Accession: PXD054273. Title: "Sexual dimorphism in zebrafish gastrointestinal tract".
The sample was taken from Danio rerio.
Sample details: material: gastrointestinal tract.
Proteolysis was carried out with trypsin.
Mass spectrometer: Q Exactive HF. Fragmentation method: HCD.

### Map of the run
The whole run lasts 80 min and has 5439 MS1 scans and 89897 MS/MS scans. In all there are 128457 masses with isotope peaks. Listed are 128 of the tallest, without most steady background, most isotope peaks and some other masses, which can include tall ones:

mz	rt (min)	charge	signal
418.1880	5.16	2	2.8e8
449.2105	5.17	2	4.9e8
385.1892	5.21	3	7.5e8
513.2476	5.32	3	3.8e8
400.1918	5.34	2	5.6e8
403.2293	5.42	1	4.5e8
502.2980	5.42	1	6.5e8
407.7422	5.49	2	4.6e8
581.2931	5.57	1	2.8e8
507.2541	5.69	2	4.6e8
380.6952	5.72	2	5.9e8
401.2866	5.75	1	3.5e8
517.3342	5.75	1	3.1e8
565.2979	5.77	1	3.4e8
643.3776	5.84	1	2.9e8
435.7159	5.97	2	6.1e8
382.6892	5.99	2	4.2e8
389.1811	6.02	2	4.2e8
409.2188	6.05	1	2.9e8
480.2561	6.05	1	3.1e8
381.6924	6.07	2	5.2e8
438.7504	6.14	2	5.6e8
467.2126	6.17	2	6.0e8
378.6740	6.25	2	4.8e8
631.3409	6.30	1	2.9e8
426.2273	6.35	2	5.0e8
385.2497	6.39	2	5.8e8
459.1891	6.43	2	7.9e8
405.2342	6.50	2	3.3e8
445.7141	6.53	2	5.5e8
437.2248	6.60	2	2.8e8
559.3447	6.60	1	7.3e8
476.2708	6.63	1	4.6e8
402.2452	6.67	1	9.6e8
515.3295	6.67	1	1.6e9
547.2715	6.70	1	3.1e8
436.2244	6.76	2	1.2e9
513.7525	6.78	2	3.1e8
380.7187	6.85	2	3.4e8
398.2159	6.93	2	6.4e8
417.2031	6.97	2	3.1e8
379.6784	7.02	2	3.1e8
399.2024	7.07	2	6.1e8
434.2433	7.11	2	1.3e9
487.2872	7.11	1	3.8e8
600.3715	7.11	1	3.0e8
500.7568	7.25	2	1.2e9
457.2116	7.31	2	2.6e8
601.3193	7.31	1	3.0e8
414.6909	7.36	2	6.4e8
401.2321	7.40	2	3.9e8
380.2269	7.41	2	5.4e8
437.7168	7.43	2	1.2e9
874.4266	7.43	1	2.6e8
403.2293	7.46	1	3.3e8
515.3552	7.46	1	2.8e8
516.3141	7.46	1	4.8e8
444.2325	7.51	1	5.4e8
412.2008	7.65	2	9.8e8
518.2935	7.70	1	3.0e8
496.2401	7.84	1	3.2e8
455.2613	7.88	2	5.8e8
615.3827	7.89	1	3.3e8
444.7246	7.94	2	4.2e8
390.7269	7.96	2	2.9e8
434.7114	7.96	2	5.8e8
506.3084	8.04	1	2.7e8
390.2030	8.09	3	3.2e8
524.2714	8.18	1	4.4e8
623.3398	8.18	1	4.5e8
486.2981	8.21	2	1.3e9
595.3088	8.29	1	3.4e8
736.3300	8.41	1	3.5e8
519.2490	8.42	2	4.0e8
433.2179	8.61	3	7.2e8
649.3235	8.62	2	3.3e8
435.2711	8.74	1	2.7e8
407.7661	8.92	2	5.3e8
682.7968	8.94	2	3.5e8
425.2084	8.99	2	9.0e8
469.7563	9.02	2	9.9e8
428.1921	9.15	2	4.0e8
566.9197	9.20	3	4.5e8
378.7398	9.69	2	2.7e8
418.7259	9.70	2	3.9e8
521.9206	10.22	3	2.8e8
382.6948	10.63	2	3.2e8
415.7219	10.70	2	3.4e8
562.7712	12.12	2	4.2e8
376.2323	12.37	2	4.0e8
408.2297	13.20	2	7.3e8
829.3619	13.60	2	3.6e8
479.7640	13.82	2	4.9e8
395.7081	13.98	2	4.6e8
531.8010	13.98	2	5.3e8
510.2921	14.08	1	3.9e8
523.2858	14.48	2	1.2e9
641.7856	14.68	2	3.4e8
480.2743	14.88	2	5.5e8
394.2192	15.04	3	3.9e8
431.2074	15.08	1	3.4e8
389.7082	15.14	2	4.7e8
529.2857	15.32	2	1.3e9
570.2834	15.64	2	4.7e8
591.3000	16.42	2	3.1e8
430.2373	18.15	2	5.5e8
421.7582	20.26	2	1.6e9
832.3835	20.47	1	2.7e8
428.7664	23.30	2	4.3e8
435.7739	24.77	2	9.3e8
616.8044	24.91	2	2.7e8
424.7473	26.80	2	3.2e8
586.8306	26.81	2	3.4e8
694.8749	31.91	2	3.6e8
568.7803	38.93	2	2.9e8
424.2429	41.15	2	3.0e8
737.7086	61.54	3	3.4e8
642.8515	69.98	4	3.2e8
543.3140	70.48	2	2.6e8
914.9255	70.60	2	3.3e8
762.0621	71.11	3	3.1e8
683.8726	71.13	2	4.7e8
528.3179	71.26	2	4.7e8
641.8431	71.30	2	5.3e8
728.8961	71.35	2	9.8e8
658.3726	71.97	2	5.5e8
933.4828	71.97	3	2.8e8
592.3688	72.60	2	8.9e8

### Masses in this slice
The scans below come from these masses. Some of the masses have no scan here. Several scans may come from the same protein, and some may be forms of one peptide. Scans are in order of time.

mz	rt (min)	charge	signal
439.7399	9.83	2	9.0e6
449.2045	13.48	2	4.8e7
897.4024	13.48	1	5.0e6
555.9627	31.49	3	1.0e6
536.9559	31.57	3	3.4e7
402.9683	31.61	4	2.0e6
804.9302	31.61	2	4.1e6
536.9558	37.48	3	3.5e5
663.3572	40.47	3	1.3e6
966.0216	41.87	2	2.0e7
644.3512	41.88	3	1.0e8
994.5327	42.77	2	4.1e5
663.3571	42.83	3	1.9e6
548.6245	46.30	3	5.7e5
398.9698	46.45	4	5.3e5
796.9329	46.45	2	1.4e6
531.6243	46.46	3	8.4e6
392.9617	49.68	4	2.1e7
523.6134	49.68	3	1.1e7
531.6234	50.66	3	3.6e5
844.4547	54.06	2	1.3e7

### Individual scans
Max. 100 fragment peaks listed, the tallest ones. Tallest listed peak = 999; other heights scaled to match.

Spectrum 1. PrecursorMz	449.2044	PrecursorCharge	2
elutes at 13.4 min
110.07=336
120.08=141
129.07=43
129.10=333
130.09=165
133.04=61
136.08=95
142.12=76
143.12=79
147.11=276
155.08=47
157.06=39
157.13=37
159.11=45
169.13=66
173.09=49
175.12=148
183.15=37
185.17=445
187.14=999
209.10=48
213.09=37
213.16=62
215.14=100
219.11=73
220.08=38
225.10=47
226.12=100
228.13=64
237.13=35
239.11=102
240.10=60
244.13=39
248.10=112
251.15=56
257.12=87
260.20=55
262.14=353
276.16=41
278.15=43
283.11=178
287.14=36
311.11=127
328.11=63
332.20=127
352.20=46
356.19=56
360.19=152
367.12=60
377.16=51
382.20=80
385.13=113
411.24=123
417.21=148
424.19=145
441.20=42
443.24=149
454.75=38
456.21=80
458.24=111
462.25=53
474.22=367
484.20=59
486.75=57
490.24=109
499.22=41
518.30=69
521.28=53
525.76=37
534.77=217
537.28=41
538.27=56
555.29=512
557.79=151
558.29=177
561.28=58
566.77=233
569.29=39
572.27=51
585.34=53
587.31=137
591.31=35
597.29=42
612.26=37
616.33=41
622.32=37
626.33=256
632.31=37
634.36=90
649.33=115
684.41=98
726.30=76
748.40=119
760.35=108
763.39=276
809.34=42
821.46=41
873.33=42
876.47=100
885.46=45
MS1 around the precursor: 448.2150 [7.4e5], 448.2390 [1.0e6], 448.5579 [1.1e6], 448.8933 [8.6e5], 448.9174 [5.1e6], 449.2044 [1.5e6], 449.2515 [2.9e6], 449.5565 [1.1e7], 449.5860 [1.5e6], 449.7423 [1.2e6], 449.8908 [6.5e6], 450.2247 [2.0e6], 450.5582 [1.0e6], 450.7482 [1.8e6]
Putative peptide: M[+15.9949]YLPDDK, 99%
Protein: Sucrase-isomaltase, intestinal (si, A0AC58HWA7)
Annotation: 147.11 -> y(1), 262.14 -> y(2), 377.16 -> y(3), 474.22 -> y(4), 587.31 -> y(5), 311.11 -> b(2), 424.19 -> b(3), 129.10 -> y(1)-H2O, 130.09 -> y(1)-NH3, 244.13 -> y(2)-H2O, 456.21 -> y(4)-H2O, 569.29 -> y(5)-H2O, 360.19 -> b(3)-CH4SO, 572.27 -> b(5)-CH4SO, 283.11 -> a(2), 417.21 -> prec-CH4SO++, 136.08 -> immonium Y
Likely interfering peptide: LVQQIHAPPGER (3+, m/z 448.92): 175.12 -> y(1), 213.16 -> b(2), 458.24 -> y(4), 555.29 -> y(5), 626.33 -> y(6), 763.39 -> y(7), 876.47 -> y(8)

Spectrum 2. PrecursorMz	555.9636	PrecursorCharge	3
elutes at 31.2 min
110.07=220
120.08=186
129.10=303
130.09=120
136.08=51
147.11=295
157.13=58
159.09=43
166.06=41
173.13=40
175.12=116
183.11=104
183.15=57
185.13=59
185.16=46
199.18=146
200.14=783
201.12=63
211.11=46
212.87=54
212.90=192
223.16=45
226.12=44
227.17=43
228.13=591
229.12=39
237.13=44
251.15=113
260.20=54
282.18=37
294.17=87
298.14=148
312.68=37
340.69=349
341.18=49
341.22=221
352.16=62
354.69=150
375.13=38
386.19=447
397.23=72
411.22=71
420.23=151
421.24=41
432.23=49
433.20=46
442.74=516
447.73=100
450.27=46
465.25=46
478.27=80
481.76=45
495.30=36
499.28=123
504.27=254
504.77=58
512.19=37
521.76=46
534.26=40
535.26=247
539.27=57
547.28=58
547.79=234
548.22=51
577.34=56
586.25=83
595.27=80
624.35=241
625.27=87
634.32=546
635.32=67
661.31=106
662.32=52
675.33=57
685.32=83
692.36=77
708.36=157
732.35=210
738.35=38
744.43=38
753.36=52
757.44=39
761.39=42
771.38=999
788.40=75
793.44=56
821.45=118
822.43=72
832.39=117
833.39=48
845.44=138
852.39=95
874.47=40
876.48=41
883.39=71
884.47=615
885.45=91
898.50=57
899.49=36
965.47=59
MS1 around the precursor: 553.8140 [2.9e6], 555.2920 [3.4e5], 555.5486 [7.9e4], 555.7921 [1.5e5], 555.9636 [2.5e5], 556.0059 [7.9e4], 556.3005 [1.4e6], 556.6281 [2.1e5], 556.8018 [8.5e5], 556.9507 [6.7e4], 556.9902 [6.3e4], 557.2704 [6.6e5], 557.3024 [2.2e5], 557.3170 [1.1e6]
Putative peptide: RHPM[+15.9949]GLIIALDD[+57.0215]NK, 65%; else RHP[+15.9949]MGLIIALDD[+57.0215]NK, 5%; else none of these, 30%
The peaks do not settle the modification site.
Protein: Sucrase-isomaltase, intestinal (si, A0AC58HWA7), if the peptide is right
Annotation, taking the likeliest candidate: 147.11 -> y(1), 433.20 -> y(3), 548.22 -> y(4), 661.31 -> y(5), 732.35 -> y(6), 845.44 -> y(7), 294.17 -> b(2), 595.27 -> b(5), 298.14 -> b(5)++, 708.36 -> b(6), 354.69 -> b(6)++, 821.45 -> b(7), 411.22 -> b(7)++, 129.10 -> y(1)-H2O, 130.09 -> y(1)-NH3, 757.44 -> b(7)-CH4SO, 110.07 -> immonium H

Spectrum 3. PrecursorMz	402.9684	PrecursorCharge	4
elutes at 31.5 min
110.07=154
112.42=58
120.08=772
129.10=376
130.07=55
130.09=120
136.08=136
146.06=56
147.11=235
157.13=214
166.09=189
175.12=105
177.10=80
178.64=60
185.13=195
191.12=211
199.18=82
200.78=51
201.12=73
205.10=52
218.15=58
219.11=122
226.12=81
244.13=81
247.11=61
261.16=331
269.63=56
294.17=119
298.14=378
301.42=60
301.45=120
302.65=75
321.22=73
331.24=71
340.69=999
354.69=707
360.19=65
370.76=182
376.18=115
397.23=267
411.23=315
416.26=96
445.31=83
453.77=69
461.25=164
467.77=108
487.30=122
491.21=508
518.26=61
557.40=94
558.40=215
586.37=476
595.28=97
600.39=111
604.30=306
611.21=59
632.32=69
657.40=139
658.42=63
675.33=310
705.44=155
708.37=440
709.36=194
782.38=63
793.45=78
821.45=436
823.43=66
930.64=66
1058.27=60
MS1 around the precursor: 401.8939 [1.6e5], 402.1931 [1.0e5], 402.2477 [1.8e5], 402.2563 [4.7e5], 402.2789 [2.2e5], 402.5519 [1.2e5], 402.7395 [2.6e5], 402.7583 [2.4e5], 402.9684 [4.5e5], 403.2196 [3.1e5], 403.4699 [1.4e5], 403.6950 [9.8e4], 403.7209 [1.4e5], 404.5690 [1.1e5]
Putative peptide: RHPM[+15.9949]GLIIALDDNK, 99%
Protein: Sucrase-isomaltase, intestinal (si, A0AC58HWA7)
Annotation: 147.11 -> y(1), 261.16 -> y(2), 376.18 -> y(3), 491.21 -> y(4), 604.30 -> y(5), 302.65 -> y(5)++, 675.33 -> y(6), 294.17 -> b(2), 269.63 -> b(4)++, 595.28 -> b(5), 298.14 -> b(5)++, 708.37 -> b(6), 354.69 -> b(6)++, 821.45 -> b(7), 411.23 -> b(7)++, 467.77 -> b(8)++, 129.10 -> y(1)-H2O, 130.09 -> y(1)-NH3, 244.13 -> y(2)-NH3, 793.45 -> a(7), 110.07 -> immonium H

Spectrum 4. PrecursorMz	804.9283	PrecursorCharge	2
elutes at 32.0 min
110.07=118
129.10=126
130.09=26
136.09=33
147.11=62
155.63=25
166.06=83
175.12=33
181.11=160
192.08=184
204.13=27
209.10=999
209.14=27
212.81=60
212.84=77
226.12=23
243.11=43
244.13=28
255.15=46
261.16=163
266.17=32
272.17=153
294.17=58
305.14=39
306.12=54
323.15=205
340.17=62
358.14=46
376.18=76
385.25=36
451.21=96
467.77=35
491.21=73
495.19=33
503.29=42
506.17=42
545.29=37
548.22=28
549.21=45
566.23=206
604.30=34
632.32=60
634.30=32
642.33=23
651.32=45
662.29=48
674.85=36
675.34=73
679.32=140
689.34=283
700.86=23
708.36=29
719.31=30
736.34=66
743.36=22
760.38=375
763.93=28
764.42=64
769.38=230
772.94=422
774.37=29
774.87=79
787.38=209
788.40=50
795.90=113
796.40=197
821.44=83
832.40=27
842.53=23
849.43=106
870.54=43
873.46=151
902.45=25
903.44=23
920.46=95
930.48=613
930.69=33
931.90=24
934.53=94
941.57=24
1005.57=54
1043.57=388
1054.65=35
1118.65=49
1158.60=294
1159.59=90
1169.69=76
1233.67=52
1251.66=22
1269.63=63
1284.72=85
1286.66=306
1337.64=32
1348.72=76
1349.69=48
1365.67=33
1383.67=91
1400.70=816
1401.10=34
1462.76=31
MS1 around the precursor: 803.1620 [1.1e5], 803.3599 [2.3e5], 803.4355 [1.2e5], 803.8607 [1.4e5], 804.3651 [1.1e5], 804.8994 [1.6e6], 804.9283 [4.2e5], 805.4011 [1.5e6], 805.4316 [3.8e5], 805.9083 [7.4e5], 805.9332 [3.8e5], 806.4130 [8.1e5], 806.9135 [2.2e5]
Same neutral mass as scan 3, in a different charge state. The peaks in common include scan 3's b(7), b(8)++, y(1), y(2), y(3), y(4), y(5) and y(6).
Putative peptide: RHPM[+15.9949]GLIIALDDNK, 90%
Protein: Sucrase-isomaltase, intestinal (si, A0AC58HWA7)
Annotation: 147.11 -> y(1), 261.16 -> y(2), 376.18 -> y(3), 491.21 -> y(4), 604.30 -> y(5), 675.34 -> y(6), 788.40 -> y(7), 294.17 -> b(2), 708.36 -> b(6), 821.44 -> b(7), 934.53 -> b(8), 467.77 -> b(8)++, 1005.57 -> b(9), 503.29 -> b(9)++, 1118.65 -> b(10), 1233.67 -> b(11), 1348.72 -> b(12), 674.85 -> b(12)++, 1462.76 -> b(13), 129.10 -> y(1)-H2O, 130.09 -> y(1)-NH3, 244.13 -> y(2)-NH3, 941.57 -> b(9)-CH4SO, 1054.65 -> b(10)-CH4SO, 1169.69 -> b(11)-CH4SO, 266.17 -> a(2), 772.94 -> prec-CH4SO++, 110.07 -> immonium H
Likely interfering peptide: AHNQDLGLAGSC[+57.0215]LPR (2+, m/z 804.90): 175.12 -> y(1), 209.10 -> b(2), 272.17 -> y(2), 323.15 -> b(3), 385.25 -> y(3), 451.21 -> b(4), 545.29 -> y(4), 566.23 -> b(5), 632.32 -> y(5), 679.32 -> b(6), 689.34 -> y(6), 736.34 -> b(7), 760.38 -> y(7), 849.43 -> b(8), 873.46 -> y(8), 920.46 -> b(9), 930.48 -> y(9), 1043.57 -> y(10), 1158.60 -> y(11), 1286.66 -> y(12), 1400.70 -> y(13)

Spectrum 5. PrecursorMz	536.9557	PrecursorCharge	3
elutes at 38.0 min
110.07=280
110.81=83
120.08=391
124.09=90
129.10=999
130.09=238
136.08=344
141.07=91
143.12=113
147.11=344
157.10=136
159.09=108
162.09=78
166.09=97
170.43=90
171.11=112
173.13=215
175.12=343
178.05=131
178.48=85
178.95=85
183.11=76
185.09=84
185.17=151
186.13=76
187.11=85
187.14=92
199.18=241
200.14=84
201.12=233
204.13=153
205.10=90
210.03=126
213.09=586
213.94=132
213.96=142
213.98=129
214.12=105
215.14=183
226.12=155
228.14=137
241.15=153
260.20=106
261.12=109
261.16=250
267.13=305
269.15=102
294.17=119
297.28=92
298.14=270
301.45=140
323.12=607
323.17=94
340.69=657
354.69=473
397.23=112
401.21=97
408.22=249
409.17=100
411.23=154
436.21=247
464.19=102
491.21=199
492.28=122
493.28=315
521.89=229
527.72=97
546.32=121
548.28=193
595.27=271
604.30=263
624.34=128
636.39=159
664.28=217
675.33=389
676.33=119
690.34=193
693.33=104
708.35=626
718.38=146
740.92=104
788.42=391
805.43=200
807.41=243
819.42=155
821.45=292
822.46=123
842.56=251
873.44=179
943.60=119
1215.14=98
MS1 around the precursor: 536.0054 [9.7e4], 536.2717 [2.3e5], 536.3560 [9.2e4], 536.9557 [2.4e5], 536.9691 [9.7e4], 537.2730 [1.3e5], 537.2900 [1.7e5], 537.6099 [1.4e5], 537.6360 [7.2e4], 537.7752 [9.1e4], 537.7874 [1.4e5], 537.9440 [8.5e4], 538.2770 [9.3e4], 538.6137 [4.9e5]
Same neutral mass as scan 3, in a different charge state, but 7 min later. Recurring here: scan 3's b(6)++, b(7), b(7)++, y(1), y(2), y(4), y(5) and y(6).
Putative peptide: RHPM[+15.9949]GLIIALDDNK, 99%
Protein: Sucrase-isomaltase, intestinal (si, A0AC58HWA7)
Annotation: 147.11 -> y(1), 261.16 -> y(2), 491.21 -> y(4), 604.30 -> y(5), 675.33 -> y(6), 788.42 -> y(7), 294.17 -> b(2), 595.27 -> b(5), 298.14 -> b(5)++, 708.35 -> b(6), 354.69 -> b(6)++, 821.45 -> b(7), 411.23 -> b(7)++, 129.10 -> y(1)-H2O, 130.09 -> y(1)-NH3, 718.38 -> y(13)-NH3++, 187.11 -> b(3)-H2O++, 261.12 -> b(4)-NH3++, 690.34 -> b(6)-H2O, 110.07 -> immonium H

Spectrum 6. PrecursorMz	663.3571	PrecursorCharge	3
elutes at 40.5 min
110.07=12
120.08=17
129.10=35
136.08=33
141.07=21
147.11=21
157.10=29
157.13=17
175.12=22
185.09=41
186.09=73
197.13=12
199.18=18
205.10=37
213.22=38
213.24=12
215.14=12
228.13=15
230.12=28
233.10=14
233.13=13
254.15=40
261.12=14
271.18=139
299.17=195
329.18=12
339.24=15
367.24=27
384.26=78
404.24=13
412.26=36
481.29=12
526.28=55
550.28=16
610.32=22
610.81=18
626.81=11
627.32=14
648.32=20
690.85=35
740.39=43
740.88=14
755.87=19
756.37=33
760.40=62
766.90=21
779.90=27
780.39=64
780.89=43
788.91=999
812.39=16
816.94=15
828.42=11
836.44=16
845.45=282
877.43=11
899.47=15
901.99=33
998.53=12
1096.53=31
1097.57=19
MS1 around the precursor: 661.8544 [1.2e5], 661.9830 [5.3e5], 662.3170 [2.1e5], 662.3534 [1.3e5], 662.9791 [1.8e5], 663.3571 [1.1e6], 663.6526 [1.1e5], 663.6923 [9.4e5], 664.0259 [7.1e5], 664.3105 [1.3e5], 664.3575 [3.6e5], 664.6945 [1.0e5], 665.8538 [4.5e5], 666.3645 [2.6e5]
Putative peptide: GGAILPVQRPD[+57.0215]VTTTYSR, 70%; else none of these, 30%
Protein: Sucrase-isomaltase, intestinal (si, A0AC58HWA7), if the peptide is right
Annotation: 175.12 -> y(1), 627.32 -> y(5), 1096.53 -> y(9), 690.85 -> y(11)++, 740.39 -> y(12)++, 788.91 -> y(13)++, 845.45 -> y(14)++, 901.99 -> y(15)++, 186.09 -> b(3), 299.17 -> b(4), 412.26 -> b(5), 780.39 -> y(13)-NH3++, 836.44 -> y(14)-H2O++, 271.18 -> a(4), 384.26 -> a(5), 197.13 -> int PV, 228.13 -> int VQ, 481.29 -> int PVQR, 136.08 -> immonium Y

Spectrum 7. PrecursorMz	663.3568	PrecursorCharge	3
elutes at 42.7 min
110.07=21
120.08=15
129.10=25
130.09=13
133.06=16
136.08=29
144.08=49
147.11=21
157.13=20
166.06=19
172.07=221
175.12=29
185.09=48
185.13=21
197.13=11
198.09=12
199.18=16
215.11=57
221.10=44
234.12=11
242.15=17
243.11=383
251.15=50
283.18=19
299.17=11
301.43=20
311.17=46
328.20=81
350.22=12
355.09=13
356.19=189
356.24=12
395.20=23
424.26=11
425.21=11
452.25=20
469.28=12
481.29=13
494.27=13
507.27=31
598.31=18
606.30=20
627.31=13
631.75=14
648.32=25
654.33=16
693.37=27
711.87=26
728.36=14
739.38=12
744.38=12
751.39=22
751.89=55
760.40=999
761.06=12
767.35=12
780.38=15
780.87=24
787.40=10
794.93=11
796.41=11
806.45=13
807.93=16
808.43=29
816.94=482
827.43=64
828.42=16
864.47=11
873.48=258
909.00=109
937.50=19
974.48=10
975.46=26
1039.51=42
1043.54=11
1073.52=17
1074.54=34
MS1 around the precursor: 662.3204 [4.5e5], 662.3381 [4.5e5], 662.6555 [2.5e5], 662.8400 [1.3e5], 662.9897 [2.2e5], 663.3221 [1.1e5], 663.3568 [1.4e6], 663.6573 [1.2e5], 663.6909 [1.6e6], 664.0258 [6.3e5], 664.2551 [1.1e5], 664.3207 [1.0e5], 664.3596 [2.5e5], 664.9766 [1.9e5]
Putative peptide: [+57.0215]-GGAILPVQRPDVTTTYSR, 85%; else none of these, 15%
Protein: Sucrase-isomaltase, intestinal (si, A0AC58HWA7)
Annotation: 175.12 -> y(1), 425.21 -> y(3), 627.31 -> y(5), 728.36 -> y(6), 827.43 -> y(7), 1039.51 -> y(9), 598.31 -> y(10)++, 711.87 -> y(12)++, 760.40 -> y(13)++, 816.94 -> y(14)++, 873.48 -> y(15)++, 909.00 -> y(16)++, 937.50 -> y(17)++, 172.07 -> b(2), 243.11 -> b(3), 356.19 -> b(4), 469.28 -> b(5), 751.39 -> y(13)-H2O++, 751.89 -> y(13)-NH3++, 807.93 -> y(14)-H2O++, 808.43 -> y(14)-NH3++, 864.47 -> y(15)-H2O++, 144.08 -> a(2), 215.11 -> a(3), 328.20 -> a(4), 157.13 -> int AI-CO, 185.13 -> int AI, 197.13 -> int PV, 242.15 -> int GAI, 481.29 -> int PVQR, 693.37 -> int PVQRPD, 136.08 -> immonium Y

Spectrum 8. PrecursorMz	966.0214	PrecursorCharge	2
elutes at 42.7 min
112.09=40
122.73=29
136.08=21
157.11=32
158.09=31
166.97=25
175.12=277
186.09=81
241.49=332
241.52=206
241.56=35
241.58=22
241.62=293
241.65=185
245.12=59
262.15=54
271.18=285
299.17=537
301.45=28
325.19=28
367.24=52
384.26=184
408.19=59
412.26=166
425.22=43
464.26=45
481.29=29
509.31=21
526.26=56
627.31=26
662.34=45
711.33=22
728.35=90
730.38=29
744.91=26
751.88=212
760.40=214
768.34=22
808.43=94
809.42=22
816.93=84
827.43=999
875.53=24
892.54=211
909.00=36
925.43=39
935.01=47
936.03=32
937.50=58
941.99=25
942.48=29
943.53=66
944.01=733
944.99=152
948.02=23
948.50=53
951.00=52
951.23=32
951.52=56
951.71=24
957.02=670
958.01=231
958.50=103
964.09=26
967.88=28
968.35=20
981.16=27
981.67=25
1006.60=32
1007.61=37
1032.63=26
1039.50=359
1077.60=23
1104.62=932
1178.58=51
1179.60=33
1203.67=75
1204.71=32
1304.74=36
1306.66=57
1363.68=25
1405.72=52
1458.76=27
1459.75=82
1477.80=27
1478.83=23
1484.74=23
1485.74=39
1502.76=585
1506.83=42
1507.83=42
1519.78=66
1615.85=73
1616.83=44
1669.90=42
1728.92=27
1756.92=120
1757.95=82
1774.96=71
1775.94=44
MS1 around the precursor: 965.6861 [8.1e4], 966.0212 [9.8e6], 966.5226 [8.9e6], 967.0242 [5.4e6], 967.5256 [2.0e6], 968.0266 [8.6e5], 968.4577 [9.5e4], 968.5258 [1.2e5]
Relative to scan 7, this peptide measures about 57.02 Da lighter. Shared peaks include scan 7's y(5), y(6), y(7), y(9), y(13)++, y(14)++, y(16)++ and y(17)++. Moved by the same mass: that scan's b(3) to 186.09, b(4) to 299.17, b(5) to 412.26.
Putative peptide: GGAILPVQRPDVTTTYSR, 99%
Protein: Sucrase-isomaltase, intestinal (si, A0AC58HWA7)
Annotation: 175.12 -> y(1), 262.15 -> y(2), 425.22 -> y(3), 526.26 -> y(4), 627.31 -> y(5), 728.35 -> y(6), 827.43 -> y(7), 1039.50 -> y(9), 662.34 -> y(11)++, 1519.78 -> y(13), 760.40 -> y(13)++, 816.93 -> y(14)++, 909.00 -> y(16)++, 937.50 -> y(17)++, 186.09 -> b(3), 299.17 -> b(4), 412.26 -> b(5), 509.31 -> b(6), 892.54 -> b(9), 1104.62 -> b(11), 1203.67 -> b(12), 1304.74 -> b(13), 1506.83 -> b(15), 1669.90 -> b(16), 1756.92 -> b(17), 157.11 -> y(1)-H2O, 245.12 -> y(2)-NH3, 408.19 -> y(3)-NH3, 711.33 -> y(6)-NH3, 809.42 -> y(7)-H2O, 925.43 -> y(8)-NH3, 1178.58 -> y(10)-NH3, 1306.66 -> y(11)-NH3, 1405.72 -> y(12)-NH3, 1502.76 -> y(13)-NH3, 751.88 -> y(13)-NH3++, 1615.85 -> y(14)-NH3, 808.43 -> y(14)-NH3++, 1728.92 -> y(15)-NH3, 875.53 -> b(9)-NH3, 744.91 -> b(15)-H2O++, 158.09 -> a(3), 271.18 -> a(4), 384.26 -> a(5), 1478.83 -> a(15), 957.02 -> prec-H2O++, 481.29 -> int PVQR, 112.09 -> immonium R-NH3, 136.08 -> immonium Y, 1507.83 -> b(15) isotope

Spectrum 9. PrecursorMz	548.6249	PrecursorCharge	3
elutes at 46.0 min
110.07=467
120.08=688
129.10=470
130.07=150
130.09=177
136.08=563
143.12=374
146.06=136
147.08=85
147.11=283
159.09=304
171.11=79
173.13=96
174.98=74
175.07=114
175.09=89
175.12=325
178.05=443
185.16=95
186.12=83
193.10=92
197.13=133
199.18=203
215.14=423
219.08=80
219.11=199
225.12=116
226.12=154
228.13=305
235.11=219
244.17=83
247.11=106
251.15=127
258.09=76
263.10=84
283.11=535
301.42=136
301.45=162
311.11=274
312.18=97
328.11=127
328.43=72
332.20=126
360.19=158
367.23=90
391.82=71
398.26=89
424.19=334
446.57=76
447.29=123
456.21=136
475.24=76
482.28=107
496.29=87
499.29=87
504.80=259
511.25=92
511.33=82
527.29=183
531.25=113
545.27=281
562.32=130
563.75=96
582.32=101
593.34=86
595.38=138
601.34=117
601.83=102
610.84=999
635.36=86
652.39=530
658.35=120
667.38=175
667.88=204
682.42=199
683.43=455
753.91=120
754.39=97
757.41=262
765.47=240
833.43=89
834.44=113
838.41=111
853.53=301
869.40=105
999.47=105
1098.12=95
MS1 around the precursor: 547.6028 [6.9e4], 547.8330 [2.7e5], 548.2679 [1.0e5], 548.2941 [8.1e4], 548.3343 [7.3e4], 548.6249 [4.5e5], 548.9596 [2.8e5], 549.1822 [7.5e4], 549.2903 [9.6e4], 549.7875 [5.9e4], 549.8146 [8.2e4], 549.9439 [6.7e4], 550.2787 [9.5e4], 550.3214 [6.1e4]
Putative peptide: M[+15.9949]YLPDDKLGLH[+57.0215]LR, 75%; else none of these, 25%
Protein: Sucrase-isomaltase, intestinal (si, A0AC58HWA7), if the peptide is right
Annotation: 175.12 -> y(1), 482.28 -> y(3), 652.39 -> y(5), 765.47 -> y(6), 447.29 -> y(7)++, 504.80 -> y(8)++, 562.32 -> y(9)++, 610.84 -> y(10)++, 667.38 -> y(11)++, 311.11 -> b(2), 424.19 -> b(3), 635.36 -> y(5)-NH3, 496.29 -> y(8)-NH3++, 601.83 -> y(10)-H2O++, 247.11 -> b(2)-CH4SO, 360.19 -> b(3)-CH4SO, 283.11 -> a(2), 527.29 -> prec-CH4SO+++, 328.11 -> int PDD, 456.21 -> int PDDK, 110.07 -> immonium H, 136.08 -> immonium Y, 667.88 -> y(11)++ isotope

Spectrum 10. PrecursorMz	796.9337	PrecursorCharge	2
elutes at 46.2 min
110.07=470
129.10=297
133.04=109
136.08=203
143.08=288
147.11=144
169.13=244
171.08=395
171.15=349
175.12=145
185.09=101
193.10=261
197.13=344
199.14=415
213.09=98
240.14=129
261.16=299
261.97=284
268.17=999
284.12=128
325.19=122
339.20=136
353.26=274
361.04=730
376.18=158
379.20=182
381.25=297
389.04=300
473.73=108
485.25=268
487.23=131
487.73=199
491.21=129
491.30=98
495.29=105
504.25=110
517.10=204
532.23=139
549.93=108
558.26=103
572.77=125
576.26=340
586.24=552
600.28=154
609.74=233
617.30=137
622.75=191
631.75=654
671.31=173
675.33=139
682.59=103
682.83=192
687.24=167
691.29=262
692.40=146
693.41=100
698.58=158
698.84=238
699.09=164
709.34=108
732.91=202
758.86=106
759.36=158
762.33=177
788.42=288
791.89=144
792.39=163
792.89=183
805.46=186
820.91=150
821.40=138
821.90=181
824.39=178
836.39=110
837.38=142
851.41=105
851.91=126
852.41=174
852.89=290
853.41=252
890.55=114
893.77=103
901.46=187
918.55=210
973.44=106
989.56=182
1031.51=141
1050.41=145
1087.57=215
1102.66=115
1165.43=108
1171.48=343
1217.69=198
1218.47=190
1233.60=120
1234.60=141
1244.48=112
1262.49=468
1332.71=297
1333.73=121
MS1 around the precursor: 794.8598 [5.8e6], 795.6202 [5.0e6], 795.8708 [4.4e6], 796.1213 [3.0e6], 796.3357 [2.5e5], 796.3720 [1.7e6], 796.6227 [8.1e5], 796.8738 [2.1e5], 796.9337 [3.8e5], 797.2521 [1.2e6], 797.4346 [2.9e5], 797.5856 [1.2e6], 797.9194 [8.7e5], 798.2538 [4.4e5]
Compared with scan 4, this peptide measures about 15.99 Da lighter. Recurring here: that scan's y(1), y(2), y(3), y(4) and y(6). Moved by the same mass, divided by the ion's charge: that scan's b(7) to 805.46, b(8) to 918.55, b(9) to 989.56, b(9)++ to 495.29, b(10) to 1102.66.
Putative peptide: RHPMGLIIALDDNK, 90%
Protein: Sucrase-isomaltase, intestinal (si, A0AC58HWA7)
Annotation: 147.11 -> y(1), 261.16 -> y(2), 376.18 -> y(3), 491.21 -> y(4), 675.33 -> y(6), 788.42 -> y(7), 805.46 -> b(7), 918.55 -> b(8), 989.56 -> b(9), 495.29 -> b(9)++, 1102.66 -> b(10), 1217.69 -> b(11), 1332.71 -> b(12), 129.10 -> y(1)-H2O, 504.25 -> b(4)-H2O, 890.55 -> a(8), 110.07 -> immonium H

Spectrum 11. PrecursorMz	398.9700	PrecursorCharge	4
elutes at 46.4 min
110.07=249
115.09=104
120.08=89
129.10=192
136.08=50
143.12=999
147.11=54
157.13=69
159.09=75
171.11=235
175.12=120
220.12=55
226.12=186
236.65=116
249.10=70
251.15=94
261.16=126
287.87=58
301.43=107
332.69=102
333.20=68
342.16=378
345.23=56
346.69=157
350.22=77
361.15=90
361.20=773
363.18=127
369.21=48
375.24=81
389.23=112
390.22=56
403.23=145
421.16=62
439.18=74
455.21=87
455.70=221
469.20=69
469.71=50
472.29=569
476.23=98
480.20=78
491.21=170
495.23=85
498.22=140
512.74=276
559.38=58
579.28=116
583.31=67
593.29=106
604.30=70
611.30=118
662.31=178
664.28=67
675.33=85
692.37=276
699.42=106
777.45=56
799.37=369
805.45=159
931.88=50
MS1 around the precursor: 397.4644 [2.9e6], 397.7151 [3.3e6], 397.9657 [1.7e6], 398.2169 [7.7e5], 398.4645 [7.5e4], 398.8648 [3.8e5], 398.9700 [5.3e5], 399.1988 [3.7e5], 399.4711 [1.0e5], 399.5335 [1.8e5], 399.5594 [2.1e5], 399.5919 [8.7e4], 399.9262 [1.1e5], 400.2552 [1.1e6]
The same neutral mass as scan 10, in a different charge state and at about the same time. Shared peaks include that scan's b(7), y(1), y(2), y(4) and y(6).
Putative peptide: RHPMGLIIALDDNK, 99%
Protein: Sucrase-isomaltase, intestinal (si, A0AC58HWA7)
Annotation: 147.11 -> y(1), 261.16 -> y(2), 491.21 -> y(4), 604.30 -> y(5), 675.33 -> y(6), 579.28 -> b(5), 692.37 -> b(6), 346.69 -> b(6)++, 805.45 -> b(7), 403.23 -> b(7)++, 129.10 -> y(1)-H2O, 110.07 -> immonium H

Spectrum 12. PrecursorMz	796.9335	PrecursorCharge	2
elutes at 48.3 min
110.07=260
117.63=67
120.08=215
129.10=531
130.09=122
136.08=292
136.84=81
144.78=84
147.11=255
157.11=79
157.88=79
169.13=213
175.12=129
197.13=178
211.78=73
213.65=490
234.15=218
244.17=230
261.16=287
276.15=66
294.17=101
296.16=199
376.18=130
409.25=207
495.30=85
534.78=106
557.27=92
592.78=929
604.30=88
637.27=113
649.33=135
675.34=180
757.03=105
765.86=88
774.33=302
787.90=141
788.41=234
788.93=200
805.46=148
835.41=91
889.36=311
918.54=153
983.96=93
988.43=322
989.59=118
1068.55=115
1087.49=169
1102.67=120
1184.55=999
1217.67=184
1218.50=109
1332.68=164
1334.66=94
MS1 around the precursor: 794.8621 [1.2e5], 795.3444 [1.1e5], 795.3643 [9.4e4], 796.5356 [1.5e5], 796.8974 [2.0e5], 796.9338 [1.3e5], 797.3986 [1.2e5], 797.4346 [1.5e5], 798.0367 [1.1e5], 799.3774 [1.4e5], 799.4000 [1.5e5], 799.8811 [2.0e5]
The same precursor as scan 10, but 2 min later. The peaks in common include scan 10's b(9)++, b(10), b(11), y(1), y(2), y(3), y(6) and y(7).
Putative peptide: RHPMGLIIALDDNK, 99%
Protein: Sucrase-isomaltase, intestinal (si, A0AC58HWA7)
Annotation: 147.11 -> y(1), 261.16 -> y(2), 376.18 -> y(3), 604.30 -> y(5), 675.34 -> y(6), 788.41 -> y(7), 294.17 -> b(2), 805.46 -> b(7), 918.54 -> b(8), 989.59 -> b(9), 495.30 -> b(9)++, 1102.67 -> b(10), 1217.67 -> b(11), 129.10 -> y(1)-H2O, 130.09 -> y(1)-NH3, 276.15 -> b(2)-H2O, 110.07 -> immonium H

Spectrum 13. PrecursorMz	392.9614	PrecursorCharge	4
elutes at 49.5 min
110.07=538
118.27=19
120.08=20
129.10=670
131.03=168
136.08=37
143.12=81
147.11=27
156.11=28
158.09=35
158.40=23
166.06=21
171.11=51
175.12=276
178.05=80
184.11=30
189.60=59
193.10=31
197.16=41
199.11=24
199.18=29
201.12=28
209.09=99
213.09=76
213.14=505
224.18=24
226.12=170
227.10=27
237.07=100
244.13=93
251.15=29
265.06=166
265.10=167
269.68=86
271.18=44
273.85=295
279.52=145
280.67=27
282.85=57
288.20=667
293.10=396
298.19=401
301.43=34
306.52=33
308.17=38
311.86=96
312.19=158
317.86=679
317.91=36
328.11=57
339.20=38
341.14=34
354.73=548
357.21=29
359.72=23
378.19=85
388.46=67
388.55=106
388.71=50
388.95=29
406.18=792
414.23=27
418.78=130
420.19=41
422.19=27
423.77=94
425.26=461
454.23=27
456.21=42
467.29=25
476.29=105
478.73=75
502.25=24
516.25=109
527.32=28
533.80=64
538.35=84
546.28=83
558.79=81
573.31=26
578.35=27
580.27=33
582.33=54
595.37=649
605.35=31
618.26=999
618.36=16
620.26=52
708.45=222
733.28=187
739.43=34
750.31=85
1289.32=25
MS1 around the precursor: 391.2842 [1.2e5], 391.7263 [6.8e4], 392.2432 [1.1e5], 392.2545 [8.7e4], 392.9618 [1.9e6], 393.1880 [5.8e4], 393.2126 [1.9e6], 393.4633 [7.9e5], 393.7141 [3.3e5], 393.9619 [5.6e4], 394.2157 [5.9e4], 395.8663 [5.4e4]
Putative peptide: unidentified

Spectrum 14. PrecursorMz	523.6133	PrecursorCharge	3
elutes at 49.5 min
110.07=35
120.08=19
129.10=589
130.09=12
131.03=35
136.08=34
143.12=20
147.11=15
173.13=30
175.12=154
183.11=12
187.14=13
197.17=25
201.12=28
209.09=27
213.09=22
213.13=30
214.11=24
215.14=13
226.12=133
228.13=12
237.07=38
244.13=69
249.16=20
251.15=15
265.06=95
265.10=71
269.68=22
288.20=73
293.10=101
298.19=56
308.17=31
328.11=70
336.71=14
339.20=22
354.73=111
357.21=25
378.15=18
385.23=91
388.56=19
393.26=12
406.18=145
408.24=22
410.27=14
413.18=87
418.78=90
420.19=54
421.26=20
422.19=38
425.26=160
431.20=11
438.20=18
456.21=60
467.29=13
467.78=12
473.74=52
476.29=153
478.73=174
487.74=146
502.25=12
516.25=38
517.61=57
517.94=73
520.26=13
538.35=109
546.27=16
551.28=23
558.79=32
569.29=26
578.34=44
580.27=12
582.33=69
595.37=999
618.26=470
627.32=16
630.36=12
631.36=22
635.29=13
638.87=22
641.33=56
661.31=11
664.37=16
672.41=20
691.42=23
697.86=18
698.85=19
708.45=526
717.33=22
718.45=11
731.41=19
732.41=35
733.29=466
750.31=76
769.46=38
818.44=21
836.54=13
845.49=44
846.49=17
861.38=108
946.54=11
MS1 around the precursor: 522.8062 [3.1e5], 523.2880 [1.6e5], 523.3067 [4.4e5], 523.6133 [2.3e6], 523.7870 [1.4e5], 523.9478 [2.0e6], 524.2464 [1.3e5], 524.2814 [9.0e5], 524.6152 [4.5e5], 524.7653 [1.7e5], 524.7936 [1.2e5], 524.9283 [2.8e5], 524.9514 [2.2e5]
Putative peptide: unknown

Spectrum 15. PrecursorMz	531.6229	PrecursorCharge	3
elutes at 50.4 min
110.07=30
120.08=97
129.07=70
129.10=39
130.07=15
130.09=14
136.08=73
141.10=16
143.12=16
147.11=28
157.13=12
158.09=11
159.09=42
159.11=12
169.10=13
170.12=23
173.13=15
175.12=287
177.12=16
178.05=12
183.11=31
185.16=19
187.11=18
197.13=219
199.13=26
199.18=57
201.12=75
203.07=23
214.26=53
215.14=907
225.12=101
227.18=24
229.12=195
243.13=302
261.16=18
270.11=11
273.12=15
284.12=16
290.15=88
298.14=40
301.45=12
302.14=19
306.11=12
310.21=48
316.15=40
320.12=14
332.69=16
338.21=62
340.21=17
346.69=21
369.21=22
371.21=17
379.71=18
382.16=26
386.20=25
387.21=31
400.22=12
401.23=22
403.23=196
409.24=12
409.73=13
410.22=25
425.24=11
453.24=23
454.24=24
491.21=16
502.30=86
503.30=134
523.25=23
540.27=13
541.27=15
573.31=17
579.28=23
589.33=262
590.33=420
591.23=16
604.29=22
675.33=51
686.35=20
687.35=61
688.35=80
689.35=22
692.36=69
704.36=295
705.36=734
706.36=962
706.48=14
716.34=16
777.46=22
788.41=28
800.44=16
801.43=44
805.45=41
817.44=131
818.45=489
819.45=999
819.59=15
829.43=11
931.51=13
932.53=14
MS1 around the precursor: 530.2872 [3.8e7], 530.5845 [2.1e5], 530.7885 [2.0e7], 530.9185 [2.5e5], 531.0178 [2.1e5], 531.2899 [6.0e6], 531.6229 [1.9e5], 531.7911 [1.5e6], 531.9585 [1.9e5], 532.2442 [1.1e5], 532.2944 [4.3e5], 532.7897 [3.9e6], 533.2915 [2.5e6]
The same neutral mass as scan 11, at another charge, but 4 min later. The peaks in common include that scan's b(6)++, b(7), b(7)++, y(1), y(2), y(4), y(5) and y(6).
Putative peptide: RHPMGLIIALDDNK, 90%
Protein: Sucrase-isomaltase, intestinal (si, A0AC58HWA7)
Annotation: 147.11 -> y(1), 261.16 -> y(2), 491.21 -> y(4), 604.29 -> y(5), 675.33 -> y(6), 788.41 -> y(7), 579.28 -> b(5), 290.15 -> b(5)++, 692.36 -> b(6), 346.69 -> b(6)++, 805.45 -> b(7), 403.23 -> b(7)++, 129.10 -> y(1)-H2O, 130.09 -> y(1)-NH3, 386.20 -> y(7)-NH3++, 187.11 -> b(3)-H2O++, 777.46 -> a(7), 110.07 -> immonium H
Likely interfering peptide: EIIDSVLDR (2+, m/z 530.29): 175.12 -> y(1), 243.13 -> b(2), 502.30 -> y(4), 589.33 -> y(5), 704.36 -> y(6), 817.44 -> y(7)

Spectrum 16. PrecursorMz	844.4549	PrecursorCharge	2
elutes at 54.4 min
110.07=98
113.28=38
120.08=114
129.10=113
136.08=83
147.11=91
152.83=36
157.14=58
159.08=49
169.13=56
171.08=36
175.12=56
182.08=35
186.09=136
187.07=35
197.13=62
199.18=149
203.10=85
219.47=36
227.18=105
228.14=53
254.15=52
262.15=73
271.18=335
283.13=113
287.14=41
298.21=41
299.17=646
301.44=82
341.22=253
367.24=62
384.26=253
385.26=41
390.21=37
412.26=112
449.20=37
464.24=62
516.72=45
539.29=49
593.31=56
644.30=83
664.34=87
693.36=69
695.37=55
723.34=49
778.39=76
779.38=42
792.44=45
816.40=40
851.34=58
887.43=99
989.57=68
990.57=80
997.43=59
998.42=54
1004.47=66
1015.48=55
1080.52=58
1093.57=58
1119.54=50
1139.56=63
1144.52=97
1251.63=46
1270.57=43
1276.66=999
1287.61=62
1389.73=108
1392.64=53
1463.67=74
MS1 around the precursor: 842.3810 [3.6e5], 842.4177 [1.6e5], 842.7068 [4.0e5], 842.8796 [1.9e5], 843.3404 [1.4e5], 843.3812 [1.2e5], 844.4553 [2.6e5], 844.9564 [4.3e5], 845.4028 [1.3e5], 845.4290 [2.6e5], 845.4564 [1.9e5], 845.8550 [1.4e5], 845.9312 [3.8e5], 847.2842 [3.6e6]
Against scan 8, this peptide measures about 243.13 Da lighter. The peaks in common include that scan's b(3), b(4) and b(5). Shifted by that mass, divided by the ion's charge: scan 8's y(3) to 182.08 (y(1) here), y(4) to 283.13 (y(2) here), y(13) to 1276.66 (y(11) here), y(14)++ to 695.37 (y(12)++ here).
Putative peptide: GGAILPVQRPDVTTTY, 70%; else none of these, 30%
Protein: Sucrase-isomaltase, intestinal (si, A0AC58HWA7), if the peptide is right
Annotation: 182.08 -> y(1), 283.13 -> y(2), 1080.52 -> y(9), 1276.66 -> y(11), 1389.73 -> y(12), 695.37 -> y(12)++, 186.09 -> b(3), 299.17 -> b(4), 412.26 -> b(5), 989.57 -> b(10), 271.18 -> a(4), 384.26 -> a(5), 298.21 -> int AIL, 693.36 -> int PVQRPD, 136.08 -> immonium Y, 990.57 -> b(10) isotope

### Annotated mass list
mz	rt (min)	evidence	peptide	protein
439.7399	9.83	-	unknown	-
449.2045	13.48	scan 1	M[+15.9949]YLPDDK	Sucrase-isomaltase, intestinal (A0AC58HWA7)
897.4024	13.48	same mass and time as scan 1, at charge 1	M[+15.9949]YLPDDK	Sucrase-isomaltase, intestinal (A0AC58HWA7)
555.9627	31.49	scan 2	RHPM[+15.9949]GLIIALDD[+57.0215]NK (uncertain)	Sucrase-isomaltase, intestinal (A0AC58HWA7), if the peptide is right
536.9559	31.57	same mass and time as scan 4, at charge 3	RHPM[+15.9949]GLIIALDDNK	Sucrase-isomaltase, intestinal (A0AC58HWA7)
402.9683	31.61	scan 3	RHPM[+15.9949]GLIIALDDNK	Sucrase-isomaltase, intestinal (A0AC58HWA7)
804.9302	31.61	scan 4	RHPM[+15.9949]GLIIALDDNK	Sucrase-isomaltase, intestinal (A0AC58HWA7)
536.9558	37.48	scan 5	RHPM[+15.9949]GLIIALDDNK	Sucrase-isomaltase, intestinal (A0AC58HWA7)
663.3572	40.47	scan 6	GGAILPVQRPD[+57.0215]VTTTYSR (uncertain)	Sucrase-isomaltase, intestinal (A0AC58HWA7), if the peptide is right
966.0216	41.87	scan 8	GGAILPVQRPDVTTTYSR	Sucrase-isomaltase, intestinal (A0AC58HWA7)
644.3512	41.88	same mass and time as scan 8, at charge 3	GGAILPVQRPDVTTTYSR	Sucrase-isomaltase, intestinal (A0AC58HWA7)
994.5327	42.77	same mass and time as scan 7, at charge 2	[+57.0215]-GGAILPVQRPDVTTTYSR	Sucrase-isomaltase, intestinal (A0AC58HWA7)
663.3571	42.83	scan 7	[+57.0215]-GGAILPVQRPDVTTTYSR	Sucrase-isomaltase, intestinal (A0AC58HWA7)
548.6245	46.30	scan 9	M[+15.9949]YLPDDKLGLH[+57.0215]LR (uncertain)	Sucrase-isomaltase, intestinal (A0AC58HWA7), if the peptide is right
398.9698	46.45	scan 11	RHPMGLIIALDDNK	Sucrase-isomaltase, intestinal (A0AC58HWA7)
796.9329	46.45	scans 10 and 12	RHPMGLIIALDDNK	Sucrase-isomaltase, intestinal (A0AC58HWA7)
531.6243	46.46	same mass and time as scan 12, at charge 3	RHPMGLIIALDDNK	Sucrase-isomaltase, intestinal (A0AC58HWA7)
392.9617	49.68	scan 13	unknown	-
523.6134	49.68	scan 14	unknown	-
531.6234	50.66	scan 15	RHPMGLIIALDDNK	Sucrase-isomaltase, intestinal (A0AC58HWA7)
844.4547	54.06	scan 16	GGAILPVQRPDVTTTY (uncertain)	Sucrase-isomaltase, intestinal (A0AC58HWA7), if the peptide is right

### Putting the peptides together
- Scans 1, 3, 4, 5, 7, 8, 10, 11, 12 and 15: 3 peptides of Sucrase-isomaltase, intestinal (si, A0AC58HWA7). These scans cover residues 767-773 and 780-811 of its 1809 residues. Scans 2, 6, 9 and 16 may belong here too.